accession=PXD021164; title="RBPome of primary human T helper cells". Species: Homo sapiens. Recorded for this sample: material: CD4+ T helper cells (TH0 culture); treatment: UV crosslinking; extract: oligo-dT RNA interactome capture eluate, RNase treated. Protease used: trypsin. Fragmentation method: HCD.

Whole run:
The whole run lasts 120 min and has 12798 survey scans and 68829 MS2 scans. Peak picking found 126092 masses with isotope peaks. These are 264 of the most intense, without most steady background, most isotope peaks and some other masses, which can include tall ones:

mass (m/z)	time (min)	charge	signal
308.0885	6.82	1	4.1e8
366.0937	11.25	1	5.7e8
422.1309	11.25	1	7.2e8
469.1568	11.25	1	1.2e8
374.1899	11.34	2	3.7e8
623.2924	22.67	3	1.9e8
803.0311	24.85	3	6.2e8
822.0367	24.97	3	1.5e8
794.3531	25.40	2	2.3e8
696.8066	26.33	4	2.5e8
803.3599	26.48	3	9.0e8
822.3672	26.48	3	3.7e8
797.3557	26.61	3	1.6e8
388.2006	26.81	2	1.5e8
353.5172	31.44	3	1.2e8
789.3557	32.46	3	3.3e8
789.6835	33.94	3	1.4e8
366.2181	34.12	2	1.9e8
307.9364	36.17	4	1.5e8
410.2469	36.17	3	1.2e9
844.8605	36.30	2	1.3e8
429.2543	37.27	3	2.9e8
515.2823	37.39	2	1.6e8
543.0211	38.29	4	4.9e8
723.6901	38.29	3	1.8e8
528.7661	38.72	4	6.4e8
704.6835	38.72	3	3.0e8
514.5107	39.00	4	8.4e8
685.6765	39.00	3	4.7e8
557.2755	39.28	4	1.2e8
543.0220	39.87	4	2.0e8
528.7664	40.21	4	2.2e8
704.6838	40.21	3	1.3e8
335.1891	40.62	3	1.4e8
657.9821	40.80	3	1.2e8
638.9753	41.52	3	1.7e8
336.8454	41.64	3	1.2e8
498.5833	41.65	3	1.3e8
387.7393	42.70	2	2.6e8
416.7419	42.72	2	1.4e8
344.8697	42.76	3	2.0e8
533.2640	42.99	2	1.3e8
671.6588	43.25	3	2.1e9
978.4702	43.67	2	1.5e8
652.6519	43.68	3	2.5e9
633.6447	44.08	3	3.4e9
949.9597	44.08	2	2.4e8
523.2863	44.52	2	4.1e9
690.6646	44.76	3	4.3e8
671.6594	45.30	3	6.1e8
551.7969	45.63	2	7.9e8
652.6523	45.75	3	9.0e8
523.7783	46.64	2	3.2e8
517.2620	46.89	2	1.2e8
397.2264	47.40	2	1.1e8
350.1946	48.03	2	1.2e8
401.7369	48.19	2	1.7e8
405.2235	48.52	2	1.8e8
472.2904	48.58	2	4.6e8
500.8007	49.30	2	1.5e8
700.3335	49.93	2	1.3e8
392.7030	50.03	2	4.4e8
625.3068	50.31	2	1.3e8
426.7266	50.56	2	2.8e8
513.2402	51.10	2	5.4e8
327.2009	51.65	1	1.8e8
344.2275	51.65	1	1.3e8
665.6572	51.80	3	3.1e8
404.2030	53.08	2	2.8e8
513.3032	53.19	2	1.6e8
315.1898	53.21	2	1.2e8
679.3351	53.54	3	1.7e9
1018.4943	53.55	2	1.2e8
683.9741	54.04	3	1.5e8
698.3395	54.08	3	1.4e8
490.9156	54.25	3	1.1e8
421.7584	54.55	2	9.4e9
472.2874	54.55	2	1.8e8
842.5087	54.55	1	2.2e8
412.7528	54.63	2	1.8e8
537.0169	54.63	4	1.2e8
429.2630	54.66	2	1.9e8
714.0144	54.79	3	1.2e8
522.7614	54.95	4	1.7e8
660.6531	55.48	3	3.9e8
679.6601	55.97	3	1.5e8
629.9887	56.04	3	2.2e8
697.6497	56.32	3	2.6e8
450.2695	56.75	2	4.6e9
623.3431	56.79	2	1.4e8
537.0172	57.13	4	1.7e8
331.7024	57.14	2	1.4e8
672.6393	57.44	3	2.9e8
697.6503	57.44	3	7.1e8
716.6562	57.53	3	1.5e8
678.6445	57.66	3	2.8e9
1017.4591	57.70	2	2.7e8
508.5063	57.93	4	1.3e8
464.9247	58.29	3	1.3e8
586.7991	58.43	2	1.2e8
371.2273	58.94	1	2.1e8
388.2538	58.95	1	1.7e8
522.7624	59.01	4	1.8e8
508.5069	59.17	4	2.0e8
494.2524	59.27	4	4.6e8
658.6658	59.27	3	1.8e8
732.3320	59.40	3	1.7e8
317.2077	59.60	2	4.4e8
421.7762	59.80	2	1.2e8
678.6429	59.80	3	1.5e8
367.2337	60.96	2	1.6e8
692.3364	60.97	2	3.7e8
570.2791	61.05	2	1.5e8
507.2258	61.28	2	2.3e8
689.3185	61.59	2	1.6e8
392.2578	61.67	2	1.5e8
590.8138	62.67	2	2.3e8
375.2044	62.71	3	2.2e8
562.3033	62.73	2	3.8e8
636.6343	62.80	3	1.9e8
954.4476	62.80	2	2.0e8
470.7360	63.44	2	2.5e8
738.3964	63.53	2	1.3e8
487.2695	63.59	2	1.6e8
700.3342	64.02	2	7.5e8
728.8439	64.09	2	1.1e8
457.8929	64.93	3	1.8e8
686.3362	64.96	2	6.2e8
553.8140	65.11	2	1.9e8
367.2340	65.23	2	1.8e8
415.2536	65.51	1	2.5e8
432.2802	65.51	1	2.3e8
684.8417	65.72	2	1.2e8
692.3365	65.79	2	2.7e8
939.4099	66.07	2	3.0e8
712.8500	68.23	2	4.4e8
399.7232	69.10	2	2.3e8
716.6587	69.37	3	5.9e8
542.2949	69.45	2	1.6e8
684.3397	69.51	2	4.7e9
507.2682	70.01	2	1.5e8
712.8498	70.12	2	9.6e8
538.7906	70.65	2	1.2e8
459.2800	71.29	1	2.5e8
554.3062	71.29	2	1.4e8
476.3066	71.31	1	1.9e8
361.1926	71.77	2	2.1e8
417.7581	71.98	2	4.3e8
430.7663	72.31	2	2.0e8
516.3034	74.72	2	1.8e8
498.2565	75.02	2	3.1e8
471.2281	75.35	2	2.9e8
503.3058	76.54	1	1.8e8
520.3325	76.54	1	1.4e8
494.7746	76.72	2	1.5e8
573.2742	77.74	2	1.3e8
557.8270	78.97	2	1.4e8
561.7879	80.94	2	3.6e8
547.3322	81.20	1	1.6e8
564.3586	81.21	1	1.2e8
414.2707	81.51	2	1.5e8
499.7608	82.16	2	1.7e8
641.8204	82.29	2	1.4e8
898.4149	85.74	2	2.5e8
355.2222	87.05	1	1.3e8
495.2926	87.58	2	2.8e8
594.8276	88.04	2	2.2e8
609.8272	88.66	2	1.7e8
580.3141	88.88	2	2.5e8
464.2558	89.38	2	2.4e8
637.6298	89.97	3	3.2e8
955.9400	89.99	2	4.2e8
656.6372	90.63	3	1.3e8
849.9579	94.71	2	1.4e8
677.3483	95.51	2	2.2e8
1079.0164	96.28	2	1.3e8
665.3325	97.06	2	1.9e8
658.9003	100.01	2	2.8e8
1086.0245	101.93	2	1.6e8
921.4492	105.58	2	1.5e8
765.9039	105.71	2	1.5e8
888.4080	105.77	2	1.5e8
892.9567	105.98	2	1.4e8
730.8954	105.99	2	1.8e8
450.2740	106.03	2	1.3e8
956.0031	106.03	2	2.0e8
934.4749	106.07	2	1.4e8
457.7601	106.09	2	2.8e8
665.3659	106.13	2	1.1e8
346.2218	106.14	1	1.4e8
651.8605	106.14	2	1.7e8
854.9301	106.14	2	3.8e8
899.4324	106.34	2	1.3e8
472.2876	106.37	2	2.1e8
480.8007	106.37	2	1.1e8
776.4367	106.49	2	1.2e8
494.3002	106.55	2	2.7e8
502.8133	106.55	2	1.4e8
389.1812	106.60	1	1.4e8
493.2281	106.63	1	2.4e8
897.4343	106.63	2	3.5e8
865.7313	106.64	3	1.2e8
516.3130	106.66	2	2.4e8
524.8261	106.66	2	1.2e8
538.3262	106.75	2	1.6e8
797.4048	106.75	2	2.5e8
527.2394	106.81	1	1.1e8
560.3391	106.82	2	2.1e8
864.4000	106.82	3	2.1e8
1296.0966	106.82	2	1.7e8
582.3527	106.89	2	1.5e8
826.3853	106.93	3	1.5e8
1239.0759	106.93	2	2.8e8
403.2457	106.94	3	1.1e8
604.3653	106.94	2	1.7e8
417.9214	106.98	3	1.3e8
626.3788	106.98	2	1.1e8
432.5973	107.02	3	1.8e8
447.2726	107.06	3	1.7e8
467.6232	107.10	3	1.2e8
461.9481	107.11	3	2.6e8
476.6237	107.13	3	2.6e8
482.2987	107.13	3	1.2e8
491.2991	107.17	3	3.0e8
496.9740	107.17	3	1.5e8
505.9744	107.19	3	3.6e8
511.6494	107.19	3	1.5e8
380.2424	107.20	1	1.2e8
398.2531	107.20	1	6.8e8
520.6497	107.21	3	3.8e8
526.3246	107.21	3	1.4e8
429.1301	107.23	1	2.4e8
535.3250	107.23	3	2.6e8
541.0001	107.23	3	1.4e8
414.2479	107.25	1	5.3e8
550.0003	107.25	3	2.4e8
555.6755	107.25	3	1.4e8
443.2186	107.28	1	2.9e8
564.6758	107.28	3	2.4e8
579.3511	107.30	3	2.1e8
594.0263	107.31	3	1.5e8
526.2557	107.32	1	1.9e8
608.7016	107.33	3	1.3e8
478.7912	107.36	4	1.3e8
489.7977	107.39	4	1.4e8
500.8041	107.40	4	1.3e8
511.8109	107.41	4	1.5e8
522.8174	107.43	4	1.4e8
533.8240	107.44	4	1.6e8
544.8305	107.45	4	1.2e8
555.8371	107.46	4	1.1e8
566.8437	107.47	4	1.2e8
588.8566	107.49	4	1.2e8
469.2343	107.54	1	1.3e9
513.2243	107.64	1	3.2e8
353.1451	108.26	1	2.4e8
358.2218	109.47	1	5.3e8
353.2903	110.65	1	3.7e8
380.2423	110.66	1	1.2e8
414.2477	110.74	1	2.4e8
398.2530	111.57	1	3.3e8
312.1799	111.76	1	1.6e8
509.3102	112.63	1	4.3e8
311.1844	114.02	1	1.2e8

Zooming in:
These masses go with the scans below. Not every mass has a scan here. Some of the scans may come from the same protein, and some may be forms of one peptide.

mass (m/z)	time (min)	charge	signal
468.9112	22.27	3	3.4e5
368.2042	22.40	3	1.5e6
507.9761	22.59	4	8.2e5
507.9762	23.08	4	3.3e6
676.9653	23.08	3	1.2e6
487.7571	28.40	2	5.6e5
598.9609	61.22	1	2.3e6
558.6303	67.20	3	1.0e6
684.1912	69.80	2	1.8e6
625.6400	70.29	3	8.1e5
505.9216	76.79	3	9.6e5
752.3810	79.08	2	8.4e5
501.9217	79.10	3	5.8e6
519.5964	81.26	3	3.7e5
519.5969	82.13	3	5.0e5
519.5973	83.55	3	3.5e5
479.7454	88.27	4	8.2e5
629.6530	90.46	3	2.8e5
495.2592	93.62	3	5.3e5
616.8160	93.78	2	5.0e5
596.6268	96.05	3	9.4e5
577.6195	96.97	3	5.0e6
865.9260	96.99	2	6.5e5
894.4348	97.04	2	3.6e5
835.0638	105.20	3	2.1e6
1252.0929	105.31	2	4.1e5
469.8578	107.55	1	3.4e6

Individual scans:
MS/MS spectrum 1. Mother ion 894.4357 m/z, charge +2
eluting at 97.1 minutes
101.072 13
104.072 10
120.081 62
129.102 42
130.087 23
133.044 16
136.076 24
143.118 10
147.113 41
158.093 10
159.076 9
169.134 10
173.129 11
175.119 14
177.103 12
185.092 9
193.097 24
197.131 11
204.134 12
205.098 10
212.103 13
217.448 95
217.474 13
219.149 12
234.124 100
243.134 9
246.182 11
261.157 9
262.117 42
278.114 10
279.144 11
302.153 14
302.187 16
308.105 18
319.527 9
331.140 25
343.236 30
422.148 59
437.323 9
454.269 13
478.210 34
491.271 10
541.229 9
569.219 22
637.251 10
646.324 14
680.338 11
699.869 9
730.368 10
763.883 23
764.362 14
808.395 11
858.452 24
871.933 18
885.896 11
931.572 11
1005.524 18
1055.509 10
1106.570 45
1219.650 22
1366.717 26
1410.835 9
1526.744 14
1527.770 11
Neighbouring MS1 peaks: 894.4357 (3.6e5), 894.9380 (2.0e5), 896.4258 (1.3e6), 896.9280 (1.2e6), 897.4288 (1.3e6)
Sequence: (+57.02)-GFC(+57.02)FITFKEEEPVK (confidence 75%); or other (confidence 25%)
From: Heterogeneous nuclear ribonucleoprotein D0 (HNRNPD, Q14103), if the peptide is right
Peaks accounted for: {"234.124": "a2", "120.081": "immonium F", "422.148": "b3", "1106.570": "y9", "129.102": "y1-H2O", "262.117": "b2", "147.113": "y1", "343.236": "y3", "1366.717": "y11", "858.452": "y7", "130.087": "y1-NH3", "763.883": "y12 2+", "1219.650": "y10", "569.219": "b4", "1005.524": "y8", "308.105": "internal-FC(+57.02)", "133.044": "immonium C(cam)", "1526.744": "y12", "454.269": "y4-H2O", "246.182": "y2", "730.368": "y6"}

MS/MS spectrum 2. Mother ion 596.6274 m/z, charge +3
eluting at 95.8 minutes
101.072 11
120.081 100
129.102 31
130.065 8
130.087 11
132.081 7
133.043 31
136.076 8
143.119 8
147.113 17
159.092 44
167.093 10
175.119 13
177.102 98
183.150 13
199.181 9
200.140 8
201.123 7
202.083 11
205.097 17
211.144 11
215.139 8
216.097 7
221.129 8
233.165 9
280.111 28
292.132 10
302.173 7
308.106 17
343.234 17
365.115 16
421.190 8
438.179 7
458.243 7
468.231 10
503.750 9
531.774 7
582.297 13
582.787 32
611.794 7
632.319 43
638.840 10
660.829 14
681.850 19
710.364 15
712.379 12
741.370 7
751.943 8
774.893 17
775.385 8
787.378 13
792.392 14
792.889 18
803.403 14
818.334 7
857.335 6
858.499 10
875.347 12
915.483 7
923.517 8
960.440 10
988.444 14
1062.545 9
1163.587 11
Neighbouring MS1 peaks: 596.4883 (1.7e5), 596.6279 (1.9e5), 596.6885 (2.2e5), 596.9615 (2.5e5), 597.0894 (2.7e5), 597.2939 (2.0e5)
Sequence: GFC(+57.02)FITFKE(+57.02)EEPVK (confidence 25%); or GFC(+57.02)FITFKEE(+57.02)EPVK (confidence 25%); or GFC(+57.02)FITFKEEE(+57.02)PVK (confidence 25%); or other (confidence 25%)
Too few site-determining ions to place the modification firmly.
From: Heterogeneous nuclear ribonucleoprotein D0 (HNRNPD, Q14103), if the peptide is right
Peaks accounted for, taking the likeliest candidate: {"120.081": "immonium F", "177.102": "a2", "133.043": "immonium C(cam)", "129.102": "y1-H2O", "792.889": "y12 2+ iso1", "205.097": "b2", "343.234": "y3", "147.113": "y1", "792.392": "y12 2+", "582.297": "y9 2+", "787.378": "y6", "712.379": "y11 2+", "1163.587": "y9", "130.087": "y1-NH3", "638.840": "y10 2+", "1062.545": "y8", "421.190": "internal-C(+57.02)FI", "915.483": "y7", "531.774": "y8 2+", "458.243": "y7 2+"}

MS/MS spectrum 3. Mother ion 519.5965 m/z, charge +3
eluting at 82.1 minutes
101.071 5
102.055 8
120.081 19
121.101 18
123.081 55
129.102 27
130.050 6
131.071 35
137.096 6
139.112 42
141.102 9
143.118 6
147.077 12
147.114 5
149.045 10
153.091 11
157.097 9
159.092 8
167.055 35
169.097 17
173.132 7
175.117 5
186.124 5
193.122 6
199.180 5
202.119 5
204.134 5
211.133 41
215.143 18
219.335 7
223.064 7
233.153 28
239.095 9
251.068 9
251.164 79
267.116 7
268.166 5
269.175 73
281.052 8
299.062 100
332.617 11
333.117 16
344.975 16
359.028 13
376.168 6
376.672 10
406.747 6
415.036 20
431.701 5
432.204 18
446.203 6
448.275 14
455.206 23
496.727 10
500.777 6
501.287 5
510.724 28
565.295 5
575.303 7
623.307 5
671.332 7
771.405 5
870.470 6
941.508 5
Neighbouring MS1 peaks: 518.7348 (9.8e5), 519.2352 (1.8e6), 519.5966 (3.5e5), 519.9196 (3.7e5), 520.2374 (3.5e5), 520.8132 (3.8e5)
Sequence: not identified

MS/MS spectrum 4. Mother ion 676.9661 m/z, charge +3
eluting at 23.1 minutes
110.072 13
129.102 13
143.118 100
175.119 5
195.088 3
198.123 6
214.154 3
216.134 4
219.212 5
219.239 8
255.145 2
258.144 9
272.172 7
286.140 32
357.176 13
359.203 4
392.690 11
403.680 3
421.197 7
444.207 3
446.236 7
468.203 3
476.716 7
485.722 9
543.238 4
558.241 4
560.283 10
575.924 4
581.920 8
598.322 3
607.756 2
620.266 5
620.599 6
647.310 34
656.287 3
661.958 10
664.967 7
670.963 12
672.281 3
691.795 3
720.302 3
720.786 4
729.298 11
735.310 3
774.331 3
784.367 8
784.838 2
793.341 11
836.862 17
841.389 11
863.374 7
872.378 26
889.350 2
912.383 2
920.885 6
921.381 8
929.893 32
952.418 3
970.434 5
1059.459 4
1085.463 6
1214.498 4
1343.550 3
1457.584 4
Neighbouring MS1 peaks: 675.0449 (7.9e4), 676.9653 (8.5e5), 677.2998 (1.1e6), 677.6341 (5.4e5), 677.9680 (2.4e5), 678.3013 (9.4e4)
Sequence: (+57.02)-IDASKNEEDEGHSNSSPR (confidence 85%); or other (confidence 15%)
From: Heterogeneous nuclear ribonucleoprotein D0 (HNRNPD, Q14103)
Peaks accounted for: {"143.118": "a1", "647.310": "y6", "929.893": "y17 2+", "286.140": "b2", "872.378": "y16 2+", "836.862": "y15 2+", "110.072": "immonium H", "357.176": "b3", "670.963": "precursor-H2O 3+", "729.298": "y13 2+", "793.341": "y14 2+", "392.690": "y7 2+", "841.389": "y8", "560.283": "y5", "258.144": "a2", "485.722": "y9 2+", "921.381": "y17-NH3 2+", "784.367": "y7", "581.920": "y16 3+", "272.172": "y2", "863.374": "y16-H2O 2+", "421.197": "y8 2+", "446.236": "y4", "476.716": "y9-H2O 2+", "620.599": "y17 3+ iso1", "1085.463": "y10", "920.885": "y17-H2O 2+", "198.123": "internal-SK-H2O", "970.434": "y9", "620.266": "y17 3+", "175.119": "y1", "543.238": "y10 2+", "216.134": "internal-SK", "1059.459": "b9", "720.786": "y13-NH3 2+", "359.203": "y3", "1214.498": "y11", "558.241": "y15 3+", "1457.584": "y13", "195.088": "internal-GH", "720.302": "y13-H2O 2+", "735.310": "b13 2+", "1343.550": "y12", "691.795": "b12 2+", "444.207": "b4", "672.281": "y12 2+", "952.418": "y9-H2O", "784.838": "y14-NH3 2+", "255.145": "y2-NH3", "607.756": "y11 2+"}

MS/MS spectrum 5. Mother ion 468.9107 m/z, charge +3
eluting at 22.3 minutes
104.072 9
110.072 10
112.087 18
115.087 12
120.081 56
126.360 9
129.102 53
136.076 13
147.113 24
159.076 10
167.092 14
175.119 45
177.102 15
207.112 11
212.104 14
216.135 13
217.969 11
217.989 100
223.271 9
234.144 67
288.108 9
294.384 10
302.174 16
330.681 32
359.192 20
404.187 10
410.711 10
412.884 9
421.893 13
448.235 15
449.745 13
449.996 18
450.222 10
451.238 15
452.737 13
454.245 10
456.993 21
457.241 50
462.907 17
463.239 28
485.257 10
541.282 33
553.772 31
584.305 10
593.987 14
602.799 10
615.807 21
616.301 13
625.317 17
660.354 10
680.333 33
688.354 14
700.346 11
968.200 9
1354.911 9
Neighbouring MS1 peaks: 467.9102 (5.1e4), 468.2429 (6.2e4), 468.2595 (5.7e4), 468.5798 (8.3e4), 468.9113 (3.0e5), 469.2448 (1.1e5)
Sequence: NR(+28.03)GAGGFGGGGGTRR (confidence 40%); or other (confidence 60%)
From: THO complex subunit 4 (ALYREF, Q86V81), if the peptide is right
Peaks accounted for: {"120.081": "immonium F", "175.119": "y1", "541.282": "b6", "330.681": "y7 2+", "553.772": "y13 2+", "463.239": "precursor-NH3 3+", "615.807": "b14 2+", "359.192": "y8 2+", "112.087": "immonium R-NH3", "462.907": "precursor-H2O 3+", "302.174": "y6 2+", "688.354": "b7", "700.346": "y8-NH3", "660.354": "y7"}

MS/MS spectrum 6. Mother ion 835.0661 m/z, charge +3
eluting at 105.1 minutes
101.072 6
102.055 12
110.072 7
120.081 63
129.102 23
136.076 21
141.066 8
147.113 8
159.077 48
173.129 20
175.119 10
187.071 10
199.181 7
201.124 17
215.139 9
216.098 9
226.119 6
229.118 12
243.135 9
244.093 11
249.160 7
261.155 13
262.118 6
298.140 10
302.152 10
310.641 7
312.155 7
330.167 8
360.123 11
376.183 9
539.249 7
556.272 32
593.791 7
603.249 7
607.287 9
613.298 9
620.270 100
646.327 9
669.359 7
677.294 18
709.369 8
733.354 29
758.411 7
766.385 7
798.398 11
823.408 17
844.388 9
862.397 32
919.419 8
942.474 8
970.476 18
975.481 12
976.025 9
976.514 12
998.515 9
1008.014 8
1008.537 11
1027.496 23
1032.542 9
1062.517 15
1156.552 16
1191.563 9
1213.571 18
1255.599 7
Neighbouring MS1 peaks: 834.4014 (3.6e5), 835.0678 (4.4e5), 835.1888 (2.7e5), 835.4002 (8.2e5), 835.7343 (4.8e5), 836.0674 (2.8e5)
Sequence: IREYFGGFGE(+57.02)VESIELPM(+15.99)DNK (confidence 80%); or other (confidence 20%)
From: Heterogeneous nuclear ribonucleoprotein D0 (HNRNPD, Q14103), if the peptide is right
Peaks accounted for: {"620.270": "y5", "120.081": "immonium F", "556.272": "y5-CH4SO", "862.397": "y7", "733.354": "y6", "1027.496": "b9", "129.102": "y1-H2O", "136.076": "immonium Y", "173.129": "internal-SI-CO", "1213.571": "b10", "970.476": "b8", "201.124": "internal-SI", "823.408": "b7", "1062.517": "y9", "261.155": "y2", "102.055": "immonium E", "229.118": "internal-VE", "975.481": "y8", "798.398": "y7-CH4SO", "360.123": "internal-PM(+15.99)D", "244.093": "internal-GE(+57.02)", "243.135": "internal-IE", "215.139": "internal-IE-CO", "376.183": "y3", "216.098": "internal-GE(+57.02)-CO", "607.287": "b10 2+", "998.515": "y9-CH4SO", "844.388": "y7-H2O", "1191.563": "y10", "709.369": "b5", "147.113": "y1", "330.167": "internal-ESI", "942.474": "b16 2+", "312.155": "internal-ESI-H2O", "310.641": "y5 2+", "603.249": "y5-NH3", "669.359": "y6-CH4SO", "766.385": "b6", "262.118": "y4 2+"}

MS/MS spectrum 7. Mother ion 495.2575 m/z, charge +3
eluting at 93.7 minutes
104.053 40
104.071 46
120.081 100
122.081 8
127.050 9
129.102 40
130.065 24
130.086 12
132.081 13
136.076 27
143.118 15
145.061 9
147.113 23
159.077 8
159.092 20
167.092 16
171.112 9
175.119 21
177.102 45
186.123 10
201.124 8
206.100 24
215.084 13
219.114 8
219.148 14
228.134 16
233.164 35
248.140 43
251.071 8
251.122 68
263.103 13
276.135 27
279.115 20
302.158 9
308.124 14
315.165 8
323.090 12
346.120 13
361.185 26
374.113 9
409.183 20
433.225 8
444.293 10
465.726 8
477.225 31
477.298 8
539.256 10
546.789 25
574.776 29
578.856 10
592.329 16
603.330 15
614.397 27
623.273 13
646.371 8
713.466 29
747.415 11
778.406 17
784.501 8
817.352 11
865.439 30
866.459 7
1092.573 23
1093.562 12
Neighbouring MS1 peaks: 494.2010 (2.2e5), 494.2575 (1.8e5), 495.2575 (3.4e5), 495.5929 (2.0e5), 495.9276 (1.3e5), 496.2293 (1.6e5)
Sequence: MFIGGLSWDTTKK (confidence 99%)
From: Heterogeneous nuclear ribonucleoprotein D0 (HNRNPD, Q14103)
Peaks accounted for: {"120.081": "immonium F", "251.122": "a2", "129.102": "y1-H2O", "104.053": "immonium M", "865.439": "y7", "546.789": "y10 2+", "1092.573": "y10", "147.113": "y1", "279.115": "b2", "159.092": "immonium W", "778.406": "y6", "592.329": "y5", "228.134": "internal-IGG", "603.330": "y11 2+", "130.086": "y1-NH3", "477.298": "y4", "315.165": "internal-GGLS", "433.225": "y7 2+"}

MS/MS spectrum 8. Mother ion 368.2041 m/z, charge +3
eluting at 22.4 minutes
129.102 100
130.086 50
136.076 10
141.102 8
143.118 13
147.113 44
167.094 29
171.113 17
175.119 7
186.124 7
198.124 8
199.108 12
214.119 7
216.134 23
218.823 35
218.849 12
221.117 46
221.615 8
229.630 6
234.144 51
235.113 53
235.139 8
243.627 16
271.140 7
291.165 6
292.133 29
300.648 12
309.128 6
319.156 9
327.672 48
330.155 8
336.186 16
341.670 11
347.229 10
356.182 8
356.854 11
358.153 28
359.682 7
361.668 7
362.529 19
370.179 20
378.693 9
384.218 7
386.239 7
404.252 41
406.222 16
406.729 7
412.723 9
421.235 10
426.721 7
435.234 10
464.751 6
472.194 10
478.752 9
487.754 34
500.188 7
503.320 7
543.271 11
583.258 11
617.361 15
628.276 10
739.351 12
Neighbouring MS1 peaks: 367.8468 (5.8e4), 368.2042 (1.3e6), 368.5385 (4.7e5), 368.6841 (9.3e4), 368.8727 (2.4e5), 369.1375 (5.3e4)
Sequence: KYH(+57.02)NVGLSK (confidence 85%); or other (confidence 15%)
From: Heterogeneous nuclear ribonucleoprotein D0 (HNRNPD, Q14103)
Peaks accounted for: {"129.102": "y1-H2O", "235.113": "b3-NH3 2+", "234.144": "y2", "130.086": "y1-NH3", "147.113": "y1", "404.252": "y4", "487.754": "y8 2+", "292.133": "b4-NH3 2+", "358.153": "internal-YH(+57.02)", "216.134": "y2-H2O", "370.179": "b6-NH3 2+", "362.529": "precursor-NH3 3+", "171.113": "internal-GL", "243.627": "b3 2+", "406.222": "y7 2+", "617.361": "y6", "143.118": "internal-GL-CO", "300.648": "b4 2+", "739.351": "b6-NH3", "341.670": "b5-NH3 2+", "583.258": "b4-NH3", "435.234": "b7 2+", "472.194": "internal-YH(+57.02)N", "347.229": "y3", "136.076": "immonium Y", "378.693": "b6 2+", "478.752": "b8 2+", "330.155": "internal-YH(+57.02)-CO", "186.124": "internal-NV-CO", "214.119": "internal-NV", "386.239": "y4-H2O", "426.721": "b7-NH3 2+", "503.320": "y5", "271.140": "internal-NVG", "309.128": "internal-H(+57.02)N"}

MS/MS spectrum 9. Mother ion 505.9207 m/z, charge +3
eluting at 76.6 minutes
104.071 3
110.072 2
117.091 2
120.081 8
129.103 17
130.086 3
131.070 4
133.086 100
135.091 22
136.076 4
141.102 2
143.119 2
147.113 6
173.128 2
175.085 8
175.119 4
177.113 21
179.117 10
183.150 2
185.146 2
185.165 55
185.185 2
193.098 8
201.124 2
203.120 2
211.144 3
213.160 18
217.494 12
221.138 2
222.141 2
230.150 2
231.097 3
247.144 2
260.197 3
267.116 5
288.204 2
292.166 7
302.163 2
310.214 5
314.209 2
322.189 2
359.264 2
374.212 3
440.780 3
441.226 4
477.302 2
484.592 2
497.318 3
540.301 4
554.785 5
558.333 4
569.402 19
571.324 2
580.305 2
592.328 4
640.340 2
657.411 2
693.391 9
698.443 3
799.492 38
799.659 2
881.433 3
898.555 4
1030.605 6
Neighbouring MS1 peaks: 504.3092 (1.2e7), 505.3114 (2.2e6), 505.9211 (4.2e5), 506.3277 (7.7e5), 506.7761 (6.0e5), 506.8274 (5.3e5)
Sequence: M(+15.99)FIGGLSW(+15.99)DTTKK (confidence 40%); or other (confidence 60%)
From: Heterogeneous nuclear ribonucleoprotein D0 (HNRNPD, Q14103), if the peptide is right
Peaks accounted for: {"129.103": "y1-H2O", "120.081": "immonium F", "147.113": "y1", "554.785": "y10 2+", "267.116": "a2", "592.328": "y5", "441.226": "y7 2+", "881.433": "y7", "130.086": "y1-NH3", "230.150": "y4-H2O 2+", "571.324": "b6-CH4SO", "477.302": "y4"}

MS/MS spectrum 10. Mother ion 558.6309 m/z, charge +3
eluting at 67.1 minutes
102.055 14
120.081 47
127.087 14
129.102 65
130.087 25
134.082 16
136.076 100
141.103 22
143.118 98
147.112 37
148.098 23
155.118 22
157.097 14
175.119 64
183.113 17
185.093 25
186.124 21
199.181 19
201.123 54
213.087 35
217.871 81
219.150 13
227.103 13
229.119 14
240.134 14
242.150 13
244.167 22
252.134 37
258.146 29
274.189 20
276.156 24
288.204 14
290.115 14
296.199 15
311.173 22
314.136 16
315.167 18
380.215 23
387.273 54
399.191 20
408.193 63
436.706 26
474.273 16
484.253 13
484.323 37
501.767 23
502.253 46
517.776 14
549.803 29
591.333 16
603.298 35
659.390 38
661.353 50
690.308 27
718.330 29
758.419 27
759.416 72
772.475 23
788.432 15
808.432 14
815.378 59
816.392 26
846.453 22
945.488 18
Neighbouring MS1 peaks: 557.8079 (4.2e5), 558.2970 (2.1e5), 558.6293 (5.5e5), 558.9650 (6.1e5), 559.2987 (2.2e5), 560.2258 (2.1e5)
Sequence: (+57.02)-KIFVGGLSPDTPEEK (confidence 55%); or K(+57.02)IFVGGLSPDTPEEK (confidence 10%); or other (confidence 35%)
Too few site-determining ions to place the modification firmly.
From: Heterogeneous nuclear ribonucleoprotein D0 (HNRNPD, Q14103), if the peptide is right
Peaks accounted for, taking the likeliest candidate: {"129.102": "y1-H2O", "408.193": "y7 2+", "815.378": "y7", "120.081": "immonium F", "502.253": "y4", "659.390": "b6", "147.112": "y1", "603.298": "y5", "258.146": "y2-H2O", "718.330": "y6", "130.087": "y1-NH3", "276.156": "y2", "772.475": "b7", "141.103": "b2-H2O 2+", "186.124": "b1", "399.191": "y7-H2O 2+", "315.167": "internal-GGLS", "314.136": "internal-PDT", "102.055": "immonium E"}

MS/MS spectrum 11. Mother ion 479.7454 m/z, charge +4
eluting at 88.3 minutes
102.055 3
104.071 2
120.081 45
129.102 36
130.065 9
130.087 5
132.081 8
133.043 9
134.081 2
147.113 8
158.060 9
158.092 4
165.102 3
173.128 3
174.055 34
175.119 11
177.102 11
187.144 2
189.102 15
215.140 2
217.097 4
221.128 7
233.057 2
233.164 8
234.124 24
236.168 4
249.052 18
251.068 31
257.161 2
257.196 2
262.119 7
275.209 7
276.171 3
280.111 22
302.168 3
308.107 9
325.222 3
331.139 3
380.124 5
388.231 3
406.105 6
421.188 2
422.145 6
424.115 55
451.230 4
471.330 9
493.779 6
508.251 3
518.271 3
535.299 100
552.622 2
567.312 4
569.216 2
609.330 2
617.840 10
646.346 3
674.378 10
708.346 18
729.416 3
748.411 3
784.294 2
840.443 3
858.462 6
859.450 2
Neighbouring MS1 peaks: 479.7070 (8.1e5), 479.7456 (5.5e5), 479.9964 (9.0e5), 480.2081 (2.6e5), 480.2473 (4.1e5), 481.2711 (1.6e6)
Sequence: (+57.02)-GFC(+57.02)FITFKEEEPVKK (confidence 70%); or other (confidence 30%)
From: Heterogeneous nuclear ribonucleoprotein D0 (HNRNPD, Q14103), if the peptide is right
Peaks accounted for: {"120.081": "immonium F", "129.102": "y1-H2O", "234.124": "a2", "617.840": "y10 2+", "674.378": "y11 2+", "471.330": "y4", "133.043": "immonium C(cam)", "147.113": "y1", "275.209": "y2", "262.119": "b2", "858.462": "y7", "422.145": "b3", "493.779": "y8 2+", "130.087": "y1-NH3", "567.312": "y9 2+", "236.168": "y4 2+", "102.055": "immonium E", "325.222": "internal-PVK", "840.443": "y7-H2O", "729.416": "y6", "421.188": "internal-C(+57.02)FI", "257.196": "y2-H2O", "569.216": "b4", "609.330": "y10-NH3 2+"}

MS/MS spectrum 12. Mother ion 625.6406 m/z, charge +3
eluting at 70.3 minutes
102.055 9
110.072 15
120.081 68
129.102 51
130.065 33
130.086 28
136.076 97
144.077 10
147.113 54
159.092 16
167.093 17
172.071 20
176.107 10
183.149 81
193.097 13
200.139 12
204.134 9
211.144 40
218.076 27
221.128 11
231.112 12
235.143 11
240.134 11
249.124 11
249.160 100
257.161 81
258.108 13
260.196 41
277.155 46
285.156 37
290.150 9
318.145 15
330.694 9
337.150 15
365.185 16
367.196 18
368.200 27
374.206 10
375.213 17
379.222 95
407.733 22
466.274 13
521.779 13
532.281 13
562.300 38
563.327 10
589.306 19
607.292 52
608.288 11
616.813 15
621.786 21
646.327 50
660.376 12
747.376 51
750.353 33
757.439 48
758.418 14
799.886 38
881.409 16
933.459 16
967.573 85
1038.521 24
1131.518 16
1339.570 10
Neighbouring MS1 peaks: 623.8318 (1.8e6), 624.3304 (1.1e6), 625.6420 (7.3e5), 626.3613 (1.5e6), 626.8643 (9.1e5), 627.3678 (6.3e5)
Sequence: none found

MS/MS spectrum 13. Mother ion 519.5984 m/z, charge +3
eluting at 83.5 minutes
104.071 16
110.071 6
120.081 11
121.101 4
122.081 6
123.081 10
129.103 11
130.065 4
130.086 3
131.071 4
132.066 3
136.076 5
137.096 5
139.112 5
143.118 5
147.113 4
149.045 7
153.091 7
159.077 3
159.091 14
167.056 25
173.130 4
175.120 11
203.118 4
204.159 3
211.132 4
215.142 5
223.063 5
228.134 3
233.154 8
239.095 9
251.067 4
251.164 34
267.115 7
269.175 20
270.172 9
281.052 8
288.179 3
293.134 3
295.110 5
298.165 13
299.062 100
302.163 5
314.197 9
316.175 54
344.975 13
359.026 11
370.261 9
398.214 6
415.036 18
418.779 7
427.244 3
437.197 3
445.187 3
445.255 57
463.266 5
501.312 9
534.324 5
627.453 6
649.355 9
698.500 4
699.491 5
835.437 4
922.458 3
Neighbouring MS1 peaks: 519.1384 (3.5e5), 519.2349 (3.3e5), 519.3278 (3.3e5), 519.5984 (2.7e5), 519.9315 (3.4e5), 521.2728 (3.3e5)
Sequence: M(+15.99)FIGGLSWDTTK(+57.02)K (confidence 65%); or M(+15.99)FIGGLSWD(+57.02)TTKK (confidence 5%); or other (confidence 30%)
Too few site-determining ions to place the modification firmly.
From: Heterogeneous nuclear ribonucleoprotein D0 (HNRNPD, Q14103), if the peptide is right
Peaks accounted for, taking the likeliest candidate: {"316.175": "y5-H2O 2+", "159.091": "immonium W", "120.081": "immonium F", "129.103": "y1-H2O", "649.355": "y5", "267.115": "a2", "534.324": "y4", "295.110": "b2", "147.113": "y1", "835.437": "y6", "130.086": "y1-NH3", "922.458": "y7"}

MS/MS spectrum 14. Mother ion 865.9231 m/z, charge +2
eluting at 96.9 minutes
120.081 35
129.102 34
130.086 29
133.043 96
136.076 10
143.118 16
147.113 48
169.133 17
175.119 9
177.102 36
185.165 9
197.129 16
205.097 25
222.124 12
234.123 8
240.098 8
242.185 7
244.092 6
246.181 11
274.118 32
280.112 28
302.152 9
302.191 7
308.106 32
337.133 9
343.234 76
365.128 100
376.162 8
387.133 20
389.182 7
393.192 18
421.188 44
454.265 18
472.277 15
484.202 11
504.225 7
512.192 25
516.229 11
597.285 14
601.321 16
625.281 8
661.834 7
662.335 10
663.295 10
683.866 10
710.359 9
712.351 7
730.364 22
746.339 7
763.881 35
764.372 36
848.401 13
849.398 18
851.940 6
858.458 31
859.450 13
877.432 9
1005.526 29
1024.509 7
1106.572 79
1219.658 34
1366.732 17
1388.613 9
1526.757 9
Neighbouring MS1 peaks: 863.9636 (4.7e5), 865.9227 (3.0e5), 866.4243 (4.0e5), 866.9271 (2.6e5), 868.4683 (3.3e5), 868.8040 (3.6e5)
Sequence: GFC(+57.02)FITFKEEEPVK (confidence 99%)
From: Heterogeneous nuclear ribonucleoprotein D0 (HNRNPD, Q14103)
Peaks accounted for: {"365.128": "b3", "133.043": "immonium C(cam)", "1106.572": "y9", "343.234": "y3", "147.113": "y1", "421.188": "internal-C(+57.02)FI", "177.102": "a2", "763.881": "y12 2+", "120.081": "immonium F", "129.102": "y1-H2O", "1219.658": "y10", "308.106": "internal-FC(+57.02)", "858.458": "y7", "1005.526": "y8", "130.086": "y1-NH3", "280.112": "internal-FC(+57.02)-CO", "512.192": "b4", "205.097": "b2", "730.364": "y6", "454.265": "y4-H2O", "169.133": "internal-PV-CO", "1366.732": "y11", "197.129": "internal-PV", "601.321": "y5", "472.277": "y4", "597.285": "a5", "516.229": "internal-KEEE", "246.181": "y2", "484.202": "a4", "683.866": "y11 2+", "1388.613": "b11", "1526.757": "y12", "337.133": "a3", "625.281": "b5", "712.351": "y6-H2O"}

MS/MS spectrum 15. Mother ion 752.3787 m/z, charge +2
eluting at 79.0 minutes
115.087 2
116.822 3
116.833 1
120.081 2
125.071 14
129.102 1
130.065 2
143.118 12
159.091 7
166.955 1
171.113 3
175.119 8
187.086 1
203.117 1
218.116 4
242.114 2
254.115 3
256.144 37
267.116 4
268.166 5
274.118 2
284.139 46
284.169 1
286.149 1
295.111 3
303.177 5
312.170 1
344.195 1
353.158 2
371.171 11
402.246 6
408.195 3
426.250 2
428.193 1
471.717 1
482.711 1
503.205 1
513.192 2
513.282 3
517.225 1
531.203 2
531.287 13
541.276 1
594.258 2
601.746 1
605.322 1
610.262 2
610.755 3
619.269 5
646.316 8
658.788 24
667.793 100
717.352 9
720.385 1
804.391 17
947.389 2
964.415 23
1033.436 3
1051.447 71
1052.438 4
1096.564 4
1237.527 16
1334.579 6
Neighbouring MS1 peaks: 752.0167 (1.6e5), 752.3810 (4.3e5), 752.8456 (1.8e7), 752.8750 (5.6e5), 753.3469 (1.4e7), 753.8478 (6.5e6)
Sequence: unassigned

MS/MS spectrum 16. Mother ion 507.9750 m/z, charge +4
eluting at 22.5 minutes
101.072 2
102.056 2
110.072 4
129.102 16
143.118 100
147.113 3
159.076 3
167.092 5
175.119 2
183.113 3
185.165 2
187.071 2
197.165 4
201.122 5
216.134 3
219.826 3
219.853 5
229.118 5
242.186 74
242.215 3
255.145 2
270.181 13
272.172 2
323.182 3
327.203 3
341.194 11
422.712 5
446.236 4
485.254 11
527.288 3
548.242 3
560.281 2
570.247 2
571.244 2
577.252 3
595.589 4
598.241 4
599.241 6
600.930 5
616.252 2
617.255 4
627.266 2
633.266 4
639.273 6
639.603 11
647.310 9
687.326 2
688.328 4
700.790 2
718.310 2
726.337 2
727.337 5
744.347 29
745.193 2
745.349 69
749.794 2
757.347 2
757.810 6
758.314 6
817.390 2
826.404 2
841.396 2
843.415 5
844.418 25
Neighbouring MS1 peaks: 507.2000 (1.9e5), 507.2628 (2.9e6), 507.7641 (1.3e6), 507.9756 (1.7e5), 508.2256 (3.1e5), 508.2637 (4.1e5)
Sequence: IDASKNEEDEGH(+57.02)SNSSPR (confidence 15%); or IDASKNE(+57.02)EDEGHSNSSPR (confidence 5%); or IDASKNEE(+57.02)DEGHSNSSPR (confidence 5%); or IDASKNEEDE(+57.02)GHSNSSPR (confidence 5%); or other (confidence 70%)
Too few site-determining ions to place the modification firmly.
From: Heterogeneous nuclear ribonucleoprotein D0 (HNRNPD, Q14103), if the peptide is right
Peaks accounted for, taking the likeliest candidate: {"341.194": "y3-H2O", "639.603": "y17 3+ iso1", "647.310": "y6", "758.314": "y13 2+ iso1", "757.810": "y13 2+", "639.273": "y17 3+", "201.122": "a2", "229.118": "b2", "600.930": "y16 3+", "446.236": "y4", "110.072": "immonium H", "577.252": "y15 3+", "548.242": "y14 3+", "627.266": "y11-H2O 2+", "560.281": "y5", "255.145": "y2-NH3", "175.119": "y1", "841.396": "y7", "102.056": "immonium E", "700.790": "y12 2+", "272.172": "y2"}

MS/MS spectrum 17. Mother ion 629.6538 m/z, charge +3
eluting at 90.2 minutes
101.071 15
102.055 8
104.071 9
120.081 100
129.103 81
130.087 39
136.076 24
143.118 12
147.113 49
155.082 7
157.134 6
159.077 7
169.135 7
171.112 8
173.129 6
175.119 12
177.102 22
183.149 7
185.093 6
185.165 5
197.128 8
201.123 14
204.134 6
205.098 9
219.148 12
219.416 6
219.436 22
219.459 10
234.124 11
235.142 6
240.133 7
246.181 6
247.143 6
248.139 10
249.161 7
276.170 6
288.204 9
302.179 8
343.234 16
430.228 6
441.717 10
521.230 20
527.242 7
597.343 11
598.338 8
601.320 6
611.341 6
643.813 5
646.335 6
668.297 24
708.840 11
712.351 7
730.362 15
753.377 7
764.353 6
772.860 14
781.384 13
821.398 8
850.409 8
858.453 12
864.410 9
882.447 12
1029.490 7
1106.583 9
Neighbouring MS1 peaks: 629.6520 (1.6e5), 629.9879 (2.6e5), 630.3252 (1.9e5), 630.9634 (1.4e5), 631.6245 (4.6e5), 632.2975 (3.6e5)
Compared with scan 14, the neutral mass is about 156.11 Da heavier. Recurring here: scan 14's y1, y2, y3, y5, y6, y7 and y9. Shifted by that mass: that scan's b3 to 521.230 (b4 here), b4 to 668.297 (b5 here), b5 to 781.384 (b6 here).
Sequence: RGFC(+57.02)FITFKEEEPVK (confidence 99%)
From: Heterogeneous nuclear ribonucleoprotein D0 (HNRNPD, Q14103)
Peaks accounted for: {"120.081": "immonium F", "129.103": "y1-H2O", "147.113": "y1", "130.087": "y1-NH3", "668.297": "b5", "177.102": "internal-GF-CO", "521.230": "b4", "343.234": "y3", "730.362": "y6", "772.860": "b12 2+", "781.384": "b6", "858.453": "y7", "441.717": "b7 2+", "205.098": "internal-GF", "1106.583": "y9", "864.410": "b7-H2O", "102.055": "immonium E", "197.128": "internal-PV", "821.398": "b13 2+", "712.351": "y6-H2O", "1029.490": "b8", "169.135": "internal-PV-CO", "601.320": "y5", "246.181": "y2", "276.170": "internal-FK", "764.353": "b6-NH3", "643.813": "b10 2+"}

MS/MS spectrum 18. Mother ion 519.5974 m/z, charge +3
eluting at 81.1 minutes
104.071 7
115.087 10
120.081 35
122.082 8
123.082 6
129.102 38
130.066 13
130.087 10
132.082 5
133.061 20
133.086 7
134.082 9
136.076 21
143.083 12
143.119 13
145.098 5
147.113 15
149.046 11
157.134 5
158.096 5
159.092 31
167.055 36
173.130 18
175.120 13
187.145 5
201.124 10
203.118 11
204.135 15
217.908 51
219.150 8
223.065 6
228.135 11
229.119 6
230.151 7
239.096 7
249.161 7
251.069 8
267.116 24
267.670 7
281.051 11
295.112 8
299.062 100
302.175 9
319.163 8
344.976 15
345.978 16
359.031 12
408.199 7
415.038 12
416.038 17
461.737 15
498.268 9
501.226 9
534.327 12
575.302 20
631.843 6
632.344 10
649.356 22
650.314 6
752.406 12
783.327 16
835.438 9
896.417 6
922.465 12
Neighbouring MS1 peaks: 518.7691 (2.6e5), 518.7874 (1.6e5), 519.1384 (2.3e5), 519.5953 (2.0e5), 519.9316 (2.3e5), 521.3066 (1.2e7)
Sequence: M(+15.99)FIGGLSWDTTK(+57.02)K (confidence 65%); or M(+15.99)FIGGLSWD(+57.02)TTKK (confidence 5%); or other (confidence 30%)
Too few site-determining ions to place the modification firmly.
From: Heterogeneous nuclear ribonucleoprotein D0 (HNRNPD, Q14103), if the peptide is right
Peaks accounted for, taking the likeliest candidate: {"129.102": "y1-H2O", "120.081": "immonium F", "159.092": "immonium W", "267.116": "a2", "649.356": "y5", "575.302": "y10 2+", "461.737": "y7 2+", "147.113": "y1", "534.327": "y4", "922.465": "y7", "228.135": "internal-IGG", "130.087": "y1-NH3", "498.268": "precursor-CH4SO 3+", "835.438": "y6", "295.112": "b2", "267.670": "y4 2+", "408.199": "b3", "631.843": "y11 2+"}

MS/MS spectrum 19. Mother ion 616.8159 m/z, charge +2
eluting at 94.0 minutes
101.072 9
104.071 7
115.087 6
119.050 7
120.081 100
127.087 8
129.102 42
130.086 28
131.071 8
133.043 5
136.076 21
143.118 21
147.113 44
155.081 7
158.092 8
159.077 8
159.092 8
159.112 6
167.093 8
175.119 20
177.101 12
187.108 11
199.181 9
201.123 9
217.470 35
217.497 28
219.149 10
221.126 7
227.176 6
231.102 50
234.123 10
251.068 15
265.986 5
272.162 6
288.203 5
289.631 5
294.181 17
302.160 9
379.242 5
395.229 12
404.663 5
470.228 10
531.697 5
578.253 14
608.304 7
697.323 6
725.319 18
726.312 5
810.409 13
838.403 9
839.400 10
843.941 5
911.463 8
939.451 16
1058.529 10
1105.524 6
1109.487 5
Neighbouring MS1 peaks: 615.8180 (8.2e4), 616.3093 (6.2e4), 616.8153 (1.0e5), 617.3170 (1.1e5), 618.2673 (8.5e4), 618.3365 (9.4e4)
Sequence: (+57.02)-RGFC(+57.02)FITFK (confidence 60%); or other (confidence 40%)
From: Heterogeneous nuclear ribonucleoprotein D0 (HNRNPD, Q14103), if the peptide is right
Peaks accounted for: {"120.081": "immonium F", "147.113": "y1", "129.102": "y1-H2O", "130.086": "y1-NH3", "725.319": "b5", "294.181": "y2", "939.451": "b7", "578.253": "b4", "810.409": "a6", "395.229": "y3", "470.228": "b7 2+", "838.403": "b6", "608.304": "precursor-NH3 2+", "697.323": "a5", "289.631": "b4 2+", "133.043": "immonium C(cam)"}

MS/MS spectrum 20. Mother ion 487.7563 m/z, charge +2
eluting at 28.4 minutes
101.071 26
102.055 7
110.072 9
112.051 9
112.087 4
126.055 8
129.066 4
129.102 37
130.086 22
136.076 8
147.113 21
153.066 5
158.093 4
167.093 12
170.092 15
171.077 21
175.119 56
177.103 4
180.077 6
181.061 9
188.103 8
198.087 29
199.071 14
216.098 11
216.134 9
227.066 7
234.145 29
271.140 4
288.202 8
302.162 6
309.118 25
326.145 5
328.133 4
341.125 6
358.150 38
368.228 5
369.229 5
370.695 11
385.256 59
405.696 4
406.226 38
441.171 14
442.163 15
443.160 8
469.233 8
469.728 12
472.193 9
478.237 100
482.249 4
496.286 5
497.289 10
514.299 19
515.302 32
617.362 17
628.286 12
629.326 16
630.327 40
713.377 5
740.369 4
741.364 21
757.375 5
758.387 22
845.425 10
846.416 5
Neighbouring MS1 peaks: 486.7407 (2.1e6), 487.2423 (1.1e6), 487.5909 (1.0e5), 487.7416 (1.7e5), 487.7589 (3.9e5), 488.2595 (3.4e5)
Against scan 8, the neutral mass is about 128.09 Da lighter. The peaks in common include scan 8's y1, y2, y6 and y7 2+.
Sequence: YH(+57.02)NVGLSK (confidence 70%); or other (confidence 30%)
From: Heterogeneous nuclear ribonucleoprotein D0 (HNRNPD, Q14103), if the peptide is right
Peaks accounted for: {"406.226": "y7 2+", "358.150": "b2", "129.102": "y1-H2O", "234.145": "y2", "130.086": "y1-NH3", "147.113": "y1", "741.364": "b6", "617.362": "y6", "628.286": "b5", "216.134": "y2-H2O", "110.072": "immonium H", "472.193": "b3", "136.076": "immonium Y", "713.377": "a6", "271.140": "internal-NVG", "405.696": "b7-H2O 2+"}

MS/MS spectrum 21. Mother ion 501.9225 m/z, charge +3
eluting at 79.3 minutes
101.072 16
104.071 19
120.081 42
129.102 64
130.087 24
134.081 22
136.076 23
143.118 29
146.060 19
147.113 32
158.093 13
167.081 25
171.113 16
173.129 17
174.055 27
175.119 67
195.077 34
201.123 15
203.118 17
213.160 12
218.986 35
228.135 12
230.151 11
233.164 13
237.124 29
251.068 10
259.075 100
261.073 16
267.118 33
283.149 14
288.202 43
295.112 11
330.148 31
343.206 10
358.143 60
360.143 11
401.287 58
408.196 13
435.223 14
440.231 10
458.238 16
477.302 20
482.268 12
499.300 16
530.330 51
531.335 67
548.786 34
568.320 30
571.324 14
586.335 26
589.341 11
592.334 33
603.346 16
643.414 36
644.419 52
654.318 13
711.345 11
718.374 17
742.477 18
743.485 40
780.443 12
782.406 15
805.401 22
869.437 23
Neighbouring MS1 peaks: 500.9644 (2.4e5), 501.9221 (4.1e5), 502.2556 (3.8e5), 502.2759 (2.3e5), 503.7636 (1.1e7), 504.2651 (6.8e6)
Against scan 7, the neutral mass is about 20.00 Da heavier. The peaks in common include scan 7's y1, y4 and y5.
Sequence: M(+15.99)FIGGLSW(+3.99)DTTKK (confidence 90%)
From: Heterogeneous nuclear ribonucleoprotein D0 (HNRNPD, Q14103)
Peaks accounted for: {"129.102": "y1-H2O", "120.081": "immonium F", "548.786": "y10 2+", "592.334": "y5", "267.118": "a2", "147.113": "y1", "130.087": "y1-NH3", "869.437": "y7", "477.302": "y4", "458.238": "b5-CH4SO", "782.406": "y6", "571.324": "b6-CH4SO", "435.223": "y7 2+", "408.196": "b3", "230.151": "y4-H2O 2+", "295.112": "b2"}

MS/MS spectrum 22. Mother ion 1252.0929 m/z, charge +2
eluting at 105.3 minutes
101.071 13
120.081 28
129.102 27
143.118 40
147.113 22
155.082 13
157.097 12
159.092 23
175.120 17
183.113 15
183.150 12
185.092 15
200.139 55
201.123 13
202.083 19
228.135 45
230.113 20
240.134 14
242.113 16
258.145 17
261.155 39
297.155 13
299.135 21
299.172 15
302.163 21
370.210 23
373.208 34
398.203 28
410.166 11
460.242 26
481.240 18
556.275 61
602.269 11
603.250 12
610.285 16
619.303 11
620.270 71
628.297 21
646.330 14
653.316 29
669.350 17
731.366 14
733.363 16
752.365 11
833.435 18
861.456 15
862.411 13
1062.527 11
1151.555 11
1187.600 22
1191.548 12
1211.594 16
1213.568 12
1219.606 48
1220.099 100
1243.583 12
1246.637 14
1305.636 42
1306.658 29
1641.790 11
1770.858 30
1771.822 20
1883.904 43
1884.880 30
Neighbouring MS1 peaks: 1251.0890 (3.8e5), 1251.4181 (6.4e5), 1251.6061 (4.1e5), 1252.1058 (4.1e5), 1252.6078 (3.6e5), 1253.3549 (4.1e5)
Sequence: IRE(+57.02)YFGGFGEVESIELPM(+15.99)DNK (confidence 15%); or (+57.02)-IREYFGGFGEVESIELPM(+15.99)DNK (confidence 15%); or IREYFGGFGE(+57.02)VESIELPM(+15.99)DNK (confidence 5%); or other (confidence 65%)
Too few site-determining ions to place the modification firmly.
From: Heterogeneous nuclear ribonucleoprotein D0 (HNRNPD, Q14103), if the peptide is right
Peaks accounted for, taking the likeliest candidate: {"1220.099": "precursor-CH4SO 2+", "620.270": "y5", "556.275": "y5-CH4SO", "1883.904": "b16", "261.155": "y2", "1770.858": "b15", "1884.880": "y17", "120.081": "immonium F", "129.102": "y1-H2O", "147.113": "y1", "733.363": "y6", "862.411": "y7", "1243.583": "precursor-NH3 2+", "1191.548": "y10", "1213.568": "b10", "603.250": "y5-NH3", "1641.790": "b14", "1062.527": "y9", "602.269": "y5-H2O"}

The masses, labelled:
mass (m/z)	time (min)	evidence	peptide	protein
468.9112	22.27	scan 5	NR(+28.03)GAGGFGGGGGTRR (only a guess)	ALYREF, if the peptide is right
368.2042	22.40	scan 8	KYH(+57.02)NVGLSK	HNRNPD
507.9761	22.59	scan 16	IDASKNEEDEGH(+57.02)SNSSPR (only a guess)	HNRNPD, if the peptide is right
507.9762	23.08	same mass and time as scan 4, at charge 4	(+57.02)-IDASKNEEDEGHSNSSPR	HNRNPD
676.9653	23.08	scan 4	(+57.02)-IDASKNEEDEGHSNSSPR	HNRNPD
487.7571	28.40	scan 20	YH(+57.02)NVGLSK (uncertain)	HNRNPD, if the peptide is right
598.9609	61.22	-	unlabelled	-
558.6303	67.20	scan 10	(+57.02)-KIFVGGLSPDTPEEK (uncertain)	HNRNPD, if the peptide is right
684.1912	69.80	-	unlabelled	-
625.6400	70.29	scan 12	unlabelled	-
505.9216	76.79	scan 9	M(+15.99)FIGGLSW(+15.99)DTTKK (only a guess)	HNRNPD, if the peptide is right
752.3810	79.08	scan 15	unlabelled	-
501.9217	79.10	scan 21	M(+15.99)FIGGLSW(+3.99)DTTKK	HNRNPD
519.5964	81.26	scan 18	M(+15.99)FIGGLSWDTTK(+57.02)K (uncertain)	HNRNPD, if the peptide is right
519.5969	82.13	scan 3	unlabelled	-
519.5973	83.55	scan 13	M(+15.99)FIGGLSWDTTK(+57.02)K (uncertain)	HNRNPD, if the peptide is right
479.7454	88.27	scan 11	(+57.02)-GFC(+57.02)FITFKEEEPVKK (uncertain)	HNRNPD, if the peptide is right
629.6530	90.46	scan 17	RGFC(+57.02)FITFKEEEPVK	HNRNPD
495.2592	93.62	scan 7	MFIGGLSWDTTKK	HNRNPD
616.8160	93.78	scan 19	(+57.02)-RGFC(+57.02)FITFK (uncertain)	HNRNPD, if the peptide is right
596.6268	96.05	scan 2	GFC(+57.02)FITFKE(+57.02)EEPVK (only a guess)	HNRNPD, if the peptide is right
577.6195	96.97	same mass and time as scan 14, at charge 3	GFC(+57.02)FITFKEEEPVK	HNRNPD
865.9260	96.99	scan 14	GFC(+57.02)FITFKEEEPVK	HNRNPD
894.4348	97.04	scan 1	(+57.02)-GFC(+57.02)FITFKEEEPVK (uncertain)	HNRNPD, if the peptide is right
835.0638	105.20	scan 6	IREYFGGFGE(+57.02)VESIELPM(+15.99)DNK (uncertain)	HNRNPD, if the peptide is right
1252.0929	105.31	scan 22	IRE(+57.02)YFGGFGEVESIELPM(+15.99)DNK (only a guess)	HNRNPD, if the peptide is right
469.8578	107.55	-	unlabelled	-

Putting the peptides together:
- Scans 4, 7, 8, 14, 17 and 21: 5 peptides of Heterogeneous nuclear ribonucleoprotein D0 (HNRNPD, Q14103). These scans cover residues 68-85, 99-111, 223-237 and 243-251 of its 355 residues. Scans 1, 2, 6, 9, 10, 11, 13, 16, 18, 19, 20 and 22 may belong here too.